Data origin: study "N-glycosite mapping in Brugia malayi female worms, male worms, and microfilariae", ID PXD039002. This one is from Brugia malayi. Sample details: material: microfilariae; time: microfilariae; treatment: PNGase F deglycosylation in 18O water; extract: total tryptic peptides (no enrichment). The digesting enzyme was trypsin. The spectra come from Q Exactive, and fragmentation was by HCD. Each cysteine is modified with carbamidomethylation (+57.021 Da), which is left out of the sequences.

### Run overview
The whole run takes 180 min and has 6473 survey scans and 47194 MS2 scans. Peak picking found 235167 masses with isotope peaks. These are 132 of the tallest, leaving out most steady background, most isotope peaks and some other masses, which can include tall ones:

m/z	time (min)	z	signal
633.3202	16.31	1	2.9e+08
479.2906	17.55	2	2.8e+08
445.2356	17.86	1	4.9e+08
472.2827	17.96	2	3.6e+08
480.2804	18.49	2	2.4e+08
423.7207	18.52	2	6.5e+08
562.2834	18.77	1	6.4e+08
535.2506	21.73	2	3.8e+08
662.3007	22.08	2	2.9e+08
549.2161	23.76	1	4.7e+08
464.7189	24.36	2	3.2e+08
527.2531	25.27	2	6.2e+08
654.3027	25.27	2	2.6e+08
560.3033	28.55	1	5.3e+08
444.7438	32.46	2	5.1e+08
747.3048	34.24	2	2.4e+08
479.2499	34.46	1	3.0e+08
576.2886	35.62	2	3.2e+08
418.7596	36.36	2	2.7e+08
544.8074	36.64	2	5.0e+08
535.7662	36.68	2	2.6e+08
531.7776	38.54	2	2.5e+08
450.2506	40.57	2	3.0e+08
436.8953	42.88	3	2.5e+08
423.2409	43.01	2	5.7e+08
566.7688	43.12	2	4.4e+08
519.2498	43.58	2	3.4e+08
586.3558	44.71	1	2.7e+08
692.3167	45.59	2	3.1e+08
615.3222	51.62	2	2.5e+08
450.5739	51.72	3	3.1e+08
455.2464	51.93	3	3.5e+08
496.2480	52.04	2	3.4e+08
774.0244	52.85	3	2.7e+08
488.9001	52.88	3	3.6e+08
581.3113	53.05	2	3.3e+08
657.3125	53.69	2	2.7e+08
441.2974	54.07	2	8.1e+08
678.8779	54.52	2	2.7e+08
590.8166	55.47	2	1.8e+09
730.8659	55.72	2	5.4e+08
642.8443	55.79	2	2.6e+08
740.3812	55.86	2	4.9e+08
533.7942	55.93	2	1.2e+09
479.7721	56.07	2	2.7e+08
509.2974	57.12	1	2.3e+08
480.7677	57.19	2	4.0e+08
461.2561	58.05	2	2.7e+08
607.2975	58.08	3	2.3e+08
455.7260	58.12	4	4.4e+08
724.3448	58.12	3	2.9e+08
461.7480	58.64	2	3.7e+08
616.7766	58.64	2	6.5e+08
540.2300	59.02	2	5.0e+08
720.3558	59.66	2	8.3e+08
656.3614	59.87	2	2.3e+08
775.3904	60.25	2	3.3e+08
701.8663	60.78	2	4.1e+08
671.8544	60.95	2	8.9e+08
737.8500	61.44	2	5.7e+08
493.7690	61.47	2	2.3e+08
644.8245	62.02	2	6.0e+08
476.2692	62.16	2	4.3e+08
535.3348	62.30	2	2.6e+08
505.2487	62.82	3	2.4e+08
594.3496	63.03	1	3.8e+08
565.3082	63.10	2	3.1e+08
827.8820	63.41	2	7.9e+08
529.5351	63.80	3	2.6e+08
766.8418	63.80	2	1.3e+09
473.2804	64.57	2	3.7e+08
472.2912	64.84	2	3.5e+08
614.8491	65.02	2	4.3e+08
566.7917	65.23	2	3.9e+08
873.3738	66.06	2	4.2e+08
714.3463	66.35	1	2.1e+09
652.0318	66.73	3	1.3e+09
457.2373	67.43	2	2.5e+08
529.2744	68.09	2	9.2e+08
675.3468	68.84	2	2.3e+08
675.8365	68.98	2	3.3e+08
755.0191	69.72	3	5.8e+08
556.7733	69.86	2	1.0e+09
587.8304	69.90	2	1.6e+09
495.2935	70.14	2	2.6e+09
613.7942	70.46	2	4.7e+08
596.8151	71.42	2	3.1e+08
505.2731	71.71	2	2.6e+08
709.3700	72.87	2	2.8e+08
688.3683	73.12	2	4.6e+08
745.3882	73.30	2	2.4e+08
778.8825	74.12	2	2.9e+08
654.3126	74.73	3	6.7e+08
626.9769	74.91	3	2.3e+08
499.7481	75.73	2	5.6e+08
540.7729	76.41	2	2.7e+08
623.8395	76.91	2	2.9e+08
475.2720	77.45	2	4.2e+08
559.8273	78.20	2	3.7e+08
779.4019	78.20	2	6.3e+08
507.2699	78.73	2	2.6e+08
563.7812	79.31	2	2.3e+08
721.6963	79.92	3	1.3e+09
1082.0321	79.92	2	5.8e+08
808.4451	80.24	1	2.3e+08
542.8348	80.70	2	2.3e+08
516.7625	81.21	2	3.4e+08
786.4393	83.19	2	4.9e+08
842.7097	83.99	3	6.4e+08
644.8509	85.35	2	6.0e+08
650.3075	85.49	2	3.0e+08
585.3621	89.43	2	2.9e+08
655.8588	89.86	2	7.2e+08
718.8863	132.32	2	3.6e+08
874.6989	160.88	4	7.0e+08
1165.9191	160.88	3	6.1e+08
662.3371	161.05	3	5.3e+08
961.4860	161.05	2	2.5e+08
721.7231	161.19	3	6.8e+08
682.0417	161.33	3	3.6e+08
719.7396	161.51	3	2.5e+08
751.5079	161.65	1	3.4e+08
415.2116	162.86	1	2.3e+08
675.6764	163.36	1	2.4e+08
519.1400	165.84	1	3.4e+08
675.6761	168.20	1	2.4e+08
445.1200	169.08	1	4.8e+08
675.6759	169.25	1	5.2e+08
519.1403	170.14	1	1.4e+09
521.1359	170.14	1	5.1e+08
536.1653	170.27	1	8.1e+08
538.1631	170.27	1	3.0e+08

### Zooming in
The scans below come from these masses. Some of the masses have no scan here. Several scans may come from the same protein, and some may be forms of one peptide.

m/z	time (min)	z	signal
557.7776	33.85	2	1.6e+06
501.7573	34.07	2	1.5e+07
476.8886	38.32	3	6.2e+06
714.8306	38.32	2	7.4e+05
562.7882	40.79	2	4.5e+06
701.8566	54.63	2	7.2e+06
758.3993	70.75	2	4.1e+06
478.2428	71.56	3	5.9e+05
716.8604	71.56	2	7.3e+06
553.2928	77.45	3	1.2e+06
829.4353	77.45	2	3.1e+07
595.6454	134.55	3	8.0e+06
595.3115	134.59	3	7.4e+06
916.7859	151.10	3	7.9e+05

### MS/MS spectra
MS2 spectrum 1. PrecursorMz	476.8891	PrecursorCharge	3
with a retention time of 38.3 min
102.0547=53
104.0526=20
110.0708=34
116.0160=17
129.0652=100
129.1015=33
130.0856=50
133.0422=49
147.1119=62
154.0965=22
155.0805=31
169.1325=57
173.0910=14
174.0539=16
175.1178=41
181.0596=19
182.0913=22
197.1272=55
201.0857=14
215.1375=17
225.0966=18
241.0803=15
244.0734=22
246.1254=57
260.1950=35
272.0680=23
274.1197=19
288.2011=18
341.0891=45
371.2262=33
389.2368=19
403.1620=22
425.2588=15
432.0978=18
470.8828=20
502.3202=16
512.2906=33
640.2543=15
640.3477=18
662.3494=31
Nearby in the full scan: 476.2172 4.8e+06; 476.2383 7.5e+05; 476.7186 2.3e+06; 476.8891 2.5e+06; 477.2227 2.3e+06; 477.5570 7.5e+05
Fragment matches: 175.1178 y1+ | 288.2011 y2+ | 425.2588 y3+ | 512.2906 y4+ | 640.3477 y5+ | 182.0913 b2-H2O+ | 640.2543 b6-H2O+ | 470.8828 p-H2O+++ | 102.0547 immonium E | 104.0526 immonium M | 110.0708 immonium H
Match: QAAEEEMQSHLR
Conf.: very likely, 90%
Next best: none close

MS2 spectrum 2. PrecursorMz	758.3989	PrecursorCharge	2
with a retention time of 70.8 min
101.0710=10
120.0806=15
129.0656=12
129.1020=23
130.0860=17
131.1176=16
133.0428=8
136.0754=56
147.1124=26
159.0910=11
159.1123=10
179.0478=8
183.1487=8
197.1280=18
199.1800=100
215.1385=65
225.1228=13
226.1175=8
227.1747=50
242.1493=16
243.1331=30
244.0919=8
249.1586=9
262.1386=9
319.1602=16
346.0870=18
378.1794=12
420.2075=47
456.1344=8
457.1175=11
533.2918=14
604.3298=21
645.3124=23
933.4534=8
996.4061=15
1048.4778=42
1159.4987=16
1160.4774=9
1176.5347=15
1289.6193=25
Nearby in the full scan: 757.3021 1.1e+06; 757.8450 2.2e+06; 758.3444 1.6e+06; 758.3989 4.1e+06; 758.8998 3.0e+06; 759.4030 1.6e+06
Fragment matches: 147.1124 y1+ | 262.1386 y2+ | 319.1602 y3+ | 420.2075 y4+ | 533.2918 y5+ | 604.3298 y6+ | 933.4534 y9+ | 1048.4778 y10+ | 1176.5347 y11+ | 1289.6193 y12+ | 645.3124 y12++ | 227.1747 b2+ | 129.1020 y1-H2O+ | 130.0860 y1-NH3+ | 1159.4987 y11-NH3+ | 199.1800 a2+ | 197.1280 IT-H2O internal | 215.1385 IT internal | 242.1493 LQ internal | 244.0919 QD internal | 346.0870 DDD internal | 101.0710 immonium Q
Match: LILQDDDVAITGDK
Conf.: near certain, 99%
Next best: none close

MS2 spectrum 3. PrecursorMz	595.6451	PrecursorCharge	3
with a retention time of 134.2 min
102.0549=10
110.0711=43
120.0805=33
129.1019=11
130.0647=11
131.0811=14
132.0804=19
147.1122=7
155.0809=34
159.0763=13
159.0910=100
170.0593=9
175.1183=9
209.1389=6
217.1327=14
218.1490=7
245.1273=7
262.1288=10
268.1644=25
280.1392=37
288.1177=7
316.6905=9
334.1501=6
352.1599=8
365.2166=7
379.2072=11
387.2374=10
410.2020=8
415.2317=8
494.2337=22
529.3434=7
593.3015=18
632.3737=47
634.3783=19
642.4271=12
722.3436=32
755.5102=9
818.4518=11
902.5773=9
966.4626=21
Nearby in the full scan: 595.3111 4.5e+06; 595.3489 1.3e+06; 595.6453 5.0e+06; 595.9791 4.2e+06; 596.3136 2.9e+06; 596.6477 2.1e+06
Fragment matches: 147.1122 y1+ | 218.1490 y2+ | 365.2166 y3+ | 268.1644 y5++ | 632.3737 y6+ | 316.6905 y6++ | 818.4518 y7+ | 280.1392 b3+ | 379.2072 b4+ | 494.2337 b5+ | 593.3015 b6+ | 722.3436 b7+ | 410.2020 b8++ | 966.4626 b9+ | 129.1019 y1-H2O+ | 262.1288 b3-H2O+ | 155.0809 PG internal | 217.1327 PF-CO internal | 245.1273 PF internal | 352.1599 HVD internal | 415.2317 PGLF internal | 102.0549 immonium E | 110.0711 immonium H | 120.0805 immonium F | 159.0910 immonium W
Match: AAHVDVEPFWPGLFAK isolated at M+1
Conf.: near certain, 99%
Next best: none close

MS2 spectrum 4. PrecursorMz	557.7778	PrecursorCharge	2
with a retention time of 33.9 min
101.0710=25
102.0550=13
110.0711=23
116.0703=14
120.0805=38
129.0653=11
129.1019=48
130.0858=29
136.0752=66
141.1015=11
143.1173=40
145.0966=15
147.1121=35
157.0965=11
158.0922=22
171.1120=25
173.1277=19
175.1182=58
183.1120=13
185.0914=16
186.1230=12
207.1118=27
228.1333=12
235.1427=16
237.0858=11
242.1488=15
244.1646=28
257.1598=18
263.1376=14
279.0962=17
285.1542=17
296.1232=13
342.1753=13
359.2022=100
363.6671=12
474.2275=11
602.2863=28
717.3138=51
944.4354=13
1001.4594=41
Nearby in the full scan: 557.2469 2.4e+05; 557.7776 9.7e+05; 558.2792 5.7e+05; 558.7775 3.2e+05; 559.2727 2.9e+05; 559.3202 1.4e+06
Fragment matches: 175.1182 y1+ | 359.2022 y3+ | 474.2275 y4+ | 602.2863 y5+ | 717.3138 y6+ | 944.4354 y9+ | 1001.4594 y10+ | 171.1120 b2+ | 228.1333 b3+ | 285.1542 b4+ | 158.0922 y1-NH3+ | 342.1753 y3-NH3+ | 143.1173 a2+ | 257.1598 a4+ | 157.0965 PS-CO internal | 185.0914 PS internal | 101.0710 immonium Q
Match: IGGGIDQDPSR
Conf.: near certain, 99%
Next best: none close

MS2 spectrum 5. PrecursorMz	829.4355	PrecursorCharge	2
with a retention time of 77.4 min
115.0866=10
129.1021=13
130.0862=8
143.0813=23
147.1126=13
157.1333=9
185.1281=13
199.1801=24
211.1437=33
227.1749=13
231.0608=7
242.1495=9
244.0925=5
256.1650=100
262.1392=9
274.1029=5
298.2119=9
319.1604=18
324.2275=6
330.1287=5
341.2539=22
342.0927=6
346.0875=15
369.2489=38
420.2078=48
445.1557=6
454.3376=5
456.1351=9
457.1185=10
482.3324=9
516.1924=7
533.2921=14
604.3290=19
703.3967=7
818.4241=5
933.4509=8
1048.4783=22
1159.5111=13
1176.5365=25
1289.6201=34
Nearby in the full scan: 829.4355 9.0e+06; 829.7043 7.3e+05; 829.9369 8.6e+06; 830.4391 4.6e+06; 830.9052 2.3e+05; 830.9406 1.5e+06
Against scan 2, the neutral mass is about 142.07 Da heavier. Recurring here: scan 2's y3+, y4+, y5+, y6+, y9+, y10+, y11+ and y12+. Shifted by that mass: scan 2's b2+ to 369.2489 (b4+ here).
Fragment matches: 147.1126 y1+ | 262.1392 y2+ | 319.1604 y3+ | 420.2078 y4+ | 533.2921 y5+ | 604.3290 y6+ | 703.3967 y7+ | 818.4241 y8+ | 933.4509 y9+ | 1048.4783 y10+ | 1176.5365 y11+ | 1289.6201 y12+ | 143.0813 b2+ | 256.1650 b3+ | 369.2489 b4+ | 482.3324 b5+ | 129.1021 y1-H2O+ | 130.0862 y1-NH3+ | 1159.5111 y11-NH3+ | 115.0866 a2+ | 341.2539 a4+ | 454.3376 a5+ | 157.1333 AL-CO internal | 185.1281 AL internal | 199.1801 LI-CO internal | 227.1749 LI internal | 231.0608 DD internal | 242.1495 LQ internal | 244.0925 QD internal | 274.1029 TGD internal | 298.2119 ALI internal | 330.1287 DDV internal | 346.0875 DDD internal | 445.1557 DDDV internal
Match: AALILQDDDVAITGDK
Conf.: near certain, 99%
Next best: none close

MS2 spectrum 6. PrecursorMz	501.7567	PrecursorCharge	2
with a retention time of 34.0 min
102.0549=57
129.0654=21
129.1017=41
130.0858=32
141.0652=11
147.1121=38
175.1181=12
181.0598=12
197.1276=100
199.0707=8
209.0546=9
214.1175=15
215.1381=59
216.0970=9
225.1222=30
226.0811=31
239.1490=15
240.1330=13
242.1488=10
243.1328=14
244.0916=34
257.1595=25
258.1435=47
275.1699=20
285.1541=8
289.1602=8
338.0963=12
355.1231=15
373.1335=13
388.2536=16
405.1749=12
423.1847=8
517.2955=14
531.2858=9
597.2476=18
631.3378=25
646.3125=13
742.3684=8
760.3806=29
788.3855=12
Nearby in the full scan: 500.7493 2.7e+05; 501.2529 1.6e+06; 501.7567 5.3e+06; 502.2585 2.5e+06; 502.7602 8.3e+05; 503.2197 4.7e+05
Fragment matches: 147.1121 y1+ | 275.1699 y2+ | 388.2536 y3+ | 517.2955 y4+ | 631.3378 y5+ | 760.3806 y6+ | 243.1328 b2+ | 129.1017 y1-H2O+ | 130.0858 y1-NH3+ | 257.1595 y2-H2O+ | 258.1435 y2-NH3+ | 742.3684 y6-H2O+ | 225.1222 b2-H2O+ | 597.2476 b5-H2O+ | 102.0549 a1+ | 215.1381 a2+ | 216.0970 EN-CO internal | 226.0811 EN-H2O internal | 242.1488 IQ internal | 244.0916 EN internal | 355.1231 ENE-H2O internal | 373.1335 ENE internal
Match: ELENEIQK
Conf.: near certain, 98%
Next best: none close

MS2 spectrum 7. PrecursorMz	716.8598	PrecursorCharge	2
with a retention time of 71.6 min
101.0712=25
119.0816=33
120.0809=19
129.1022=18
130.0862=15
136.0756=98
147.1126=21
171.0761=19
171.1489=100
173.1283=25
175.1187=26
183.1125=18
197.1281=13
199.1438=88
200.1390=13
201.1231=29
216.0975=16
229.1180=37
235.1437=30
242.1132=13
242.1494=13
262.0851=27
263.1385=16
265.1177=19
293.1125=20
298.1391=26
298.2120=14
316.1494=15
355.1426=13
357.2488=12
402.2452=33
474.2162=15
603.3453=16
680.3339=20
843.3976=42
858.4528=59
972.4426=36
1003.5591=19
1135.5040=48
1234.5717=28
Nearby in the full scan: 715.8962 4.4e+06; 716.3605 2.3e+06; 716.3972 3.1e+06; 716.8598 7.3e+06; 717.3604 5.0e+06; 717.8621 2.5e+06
Fragment matches: 175.1187 y1+ | 402.2452 y3+ | 680.3339 y5+ | 843.3976 y6+ | 972.4426 y7+ | 1135.5040 y8+ | 1234.5717 y9+ | 199.1438 b2+ | 298.2120 b3+ | 171.1489 a2+ | 235.1437 VY-CO internal | 263.1385 VY internal | 265.1177 YE-CO internal | 293.1125 YE internal | 136.0756 immonium Y
Match: VVVYEYYDNLR
Conf.: near certain, 99%
Next best: none close

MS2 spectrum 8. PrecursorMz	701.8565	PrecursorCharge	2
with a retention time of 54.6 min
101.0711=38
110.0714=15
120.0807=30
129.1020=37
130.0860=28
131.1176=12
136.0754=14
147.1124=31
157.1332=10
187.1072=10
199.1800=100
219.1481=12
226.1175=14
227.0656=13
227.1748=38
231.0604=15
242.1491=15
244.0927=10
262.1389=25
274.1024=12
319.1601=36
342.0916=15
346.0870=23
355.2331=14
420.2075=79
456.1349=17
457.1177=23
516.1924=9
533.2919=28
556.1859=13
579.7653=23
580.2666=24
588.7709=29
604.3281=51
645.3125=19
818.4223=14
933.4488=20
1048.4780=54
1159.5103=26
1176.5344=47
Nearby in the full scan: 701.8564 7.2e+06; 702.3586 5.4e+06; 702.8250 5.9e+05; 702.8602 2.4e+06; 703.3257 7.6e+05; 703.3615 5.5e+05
Compared with scan 2, this peptide measures about 113.08 Da lighter. The peaks in common include that scan's y3+, y4+, y5+, y6+, y9+, y10+, y11+ and y12++.
Fragment matches: 147.1124 y1+ | 262.1389 y2+ | 319.1601 y3+ | 420.2075 y4+ | 533.2919 y5+ | 604.3281 y6+ | 818.4223 y8+ | 933.4488 y9+ | 1048.4780 y10+ | 1176.5344 y11+ | 588.7709 y11++ | 645.3125 y12++ | 227.1748 b2+ | 355.2331 b3+ | 129.1020 y1-H2O+ | 130.0860 y1-NH3+ | 1159.5103 y11-NH3+ | 579.7653 y11-H2O++ | 199.1800 a2+ | 231.0604 DD internal | 242.1491 LQ internal | 244.0927 QD internal | 274.1024 TGD internal | 346.0870 DDD internal | 101.0711 immonium Q | 580.2666 y11-H2O++ M+1
Match: ILQDDDVAITGDK
Conf.: near certain, 99%
Next best: none close

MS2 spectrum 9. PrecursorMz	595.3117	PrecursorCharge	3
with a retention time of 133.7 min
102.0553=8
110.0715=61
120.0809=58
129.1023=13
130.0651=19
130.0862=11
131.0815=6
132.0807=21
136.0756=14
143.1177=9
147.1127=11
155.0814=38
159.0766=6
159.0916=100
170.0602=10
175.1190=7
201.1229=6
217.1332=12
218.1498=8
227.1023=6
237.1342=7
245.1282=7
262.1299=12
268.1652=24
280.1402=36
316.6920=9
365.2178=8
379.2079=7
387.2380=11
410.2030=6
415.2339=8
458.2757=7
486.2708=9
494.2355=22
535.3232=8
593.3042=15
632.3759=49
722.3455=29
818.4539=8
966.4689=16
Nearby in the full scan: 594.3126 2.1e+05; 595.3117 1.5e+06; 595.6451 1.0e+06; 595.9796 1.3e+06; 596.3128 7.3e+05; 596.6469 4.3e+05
Fragment matches: 147.1127 y1+ | 218.1498 y2+ | 365.2178 y3+ | 535.3232 y5+ | 268.1652 y5++ | 632.3759 y6+ | 316.6920 y6++ | 818.4539 y7+ | 280.1402 b3+ | 379.2079 b4+ | 494.2355 b5+ | 593.3042 b6+ | 722.3455 b7+ | 410.2030 b8++ | 966.4689 b9+ | 129.1023 y1-H2O+ | 130.0862 y1-NH3+ | 201.1229 y2-NH3+ | 262.1299 b3-H2O+ | 155.0814 PG internal | 217.1332 PF-CO internal | 227.1023 EP internal | 237.1342 HV internal | 245.1282 PF internal | 415.2339 PGLF internal | 486.2708 PGLFA internal | 102.0553 immonium E | 110.0715 immonium H | 120.0809 immonium F | 159.0916 immonium W
Match: AAHVDVEPFWPGLFAK
Conf.: near certain, 99%
Next best: none close

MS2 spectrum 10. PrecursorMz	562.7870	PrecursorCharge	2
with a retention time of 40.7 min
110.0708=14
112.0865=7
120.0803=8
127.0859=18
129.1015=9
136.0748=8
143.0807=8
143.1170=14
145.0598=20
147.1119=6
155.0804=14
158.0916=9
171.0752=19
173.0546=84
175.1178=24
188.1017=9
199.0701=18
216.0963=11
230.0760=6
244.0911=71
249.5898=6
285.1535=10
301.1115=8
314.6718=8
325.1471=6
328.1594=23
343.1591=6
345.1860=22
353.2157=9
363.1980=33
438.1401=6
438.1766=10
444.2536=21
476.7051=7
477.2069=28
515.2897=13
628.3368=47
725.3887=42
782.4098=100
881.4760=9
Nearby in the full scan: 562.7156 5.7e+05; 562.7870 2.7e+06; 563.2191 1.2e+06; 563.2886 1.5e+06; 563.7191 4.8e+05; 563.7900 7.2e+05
Fragment matches: 175.1178 y1+ | 345.1860 y3+ | 515.2897 y5+ | 628.3368 y6+ | 314.6718 y6++ | 725.3887 y7+ | 363.1980 y7++ | 782.4098 y8+ | 881.4760 y9+ | 173.0546 b2+ | 244.0911 b3+ | 343.1591 b4+ | 158.0916 y1-NH3+ | 328.1594 y3-NH3+ | 325.1471 b4-H2O+ | 145.0598 a2+ | 216.0963 a3+ | 127.0859 GP-CO internal | 143.0807 P[Oxidation]G-CO internal | 155.0804 GP internal | 171.0752 P[Oxidation]G internal | 285.1535 GAVG internal | 112.0865 immonium R-NH3
Match: DGAVGPP[Oxidation]GLP[Oxidation]GR
Conf.: likely, 75%
Next best: none close

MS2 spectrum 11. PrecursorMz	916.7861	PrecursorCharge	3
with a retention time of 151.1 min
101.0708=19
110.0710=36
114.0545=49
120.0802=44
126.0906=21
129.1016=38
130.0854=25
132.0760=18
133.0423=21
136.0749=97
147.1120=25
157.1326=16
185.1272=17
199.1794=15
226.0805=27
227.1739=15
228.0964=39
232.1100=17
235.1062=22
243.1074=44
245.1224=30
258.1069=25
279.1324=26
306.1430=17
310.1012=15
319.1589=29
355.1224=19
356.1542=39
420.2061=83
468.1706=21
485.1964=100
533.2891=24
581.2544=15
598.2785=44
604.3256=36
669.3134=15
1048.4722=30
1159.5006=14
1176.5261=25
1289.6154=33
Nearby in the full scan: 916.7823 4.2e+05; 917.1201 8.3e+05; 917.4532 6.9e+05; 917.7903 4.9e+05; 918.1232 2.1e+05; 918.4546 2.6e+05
Relative to scan 5, this peptide measures about 1090.48 Da heavier. Recurring here: scan 5's y1+, y3+, y4+, y5+, y6+, y10+, y11+ and y12+.
Fragment matches: 147.1120 y1+ | 319.1589 y3+ | 420.2061 y4+ | 533.2891 y5+ | 604.3256 y6+ | 1048.4722 y10+ | 1176.5261 y11+ | 1289.6154 y12+ | 114.0545 b1+ | 228.0964 b2+ | 356.1542 b3+ | 485.1964 b4+ | 598.2785 b5+ | 669.3134 b6+ | 129.1016 y1-H2O+ | 130.0854 y1-NH3+ | 1159.5006 y11-NH3+ | 468.1706 b4-NH3+ | 581.2544 b5-NH3+ | 157.1326 LA-CO internal | 185.1272 LA internal | 199.1794 LI-CO internal | 227.1739 LI internal | 235.1062 YA internal | 243.1074 NQ internal | 258.1069 QE internal | 306.1430 YAA internal | 101.0708 immonium Q | 133.0423 immonium C(cam) | 136.0749 immonium Y
Match: [Acetyl]-ANQELACVYAALILQDDDVAITGDK
Conf.: near certain, 99%
Next best: none close

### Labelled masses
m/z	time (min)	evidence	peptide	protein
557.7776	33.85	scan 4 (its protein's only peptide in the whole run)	IGGGIDQDPSR	bma-txbp-3 (rests on one peptide)
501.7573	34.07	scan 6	ELENEIQK	Bma-atp-4
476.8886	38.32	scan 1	QAAEEEMQSHLR	Bma-atp-4
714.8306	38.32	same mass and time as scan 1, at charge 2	QAAEEEMQSHLR	Bma-atp-4
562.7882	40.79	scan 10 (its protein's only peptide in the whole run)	DGAVGPP[Oxidation]GLP[Oxidation]GR (uncertain)	Bma-qua-1, if the peptide is right (rests on one peptide)
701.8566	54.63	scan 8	ILQDDDVAITGDK	rpa1
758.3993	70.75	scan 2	LILQDDDVAITGDK	rpa1
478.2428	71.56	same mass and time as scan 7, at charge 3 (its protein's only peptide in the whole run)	VVVYEYYDNLR	bma-npp-18 (rests on one peptide)
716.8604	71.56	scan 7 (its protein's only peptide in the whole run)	VVVYEYYDNLR	bma-npp-18 (rests on one peptide)
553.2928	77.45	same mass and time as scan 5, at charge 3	AALILQDDDVAITGDK	rpa1
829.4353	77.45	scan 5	AALILQDDDVAITGDK	rpa1
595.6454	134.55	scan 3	AAHVDVEPFWPGLFAK isolated at M+1	rpa1
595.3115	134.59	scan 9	AAHVDVEPFWPGLFAK	rpa1
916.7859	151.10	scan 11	[Acetyl]-ANQELACVYAALILQDDDVAITGDK	rpa1

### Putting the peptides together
- Scans 1 and 6: 2 peptides of ATP synthase-coupling factor 6, mitochondrial (Bma-atp-4, A0A0J9XN77). These scans cover residues 138-145 and 154-165 of its 169 residues.
- Scans 2, 3, 5, 8, 9 and 11: 5 peptides of Large ribosomal subunit protein P1 (rpa1, A1BQ61). These scans cover residues 2-26 and 33-48 of its 124 residues.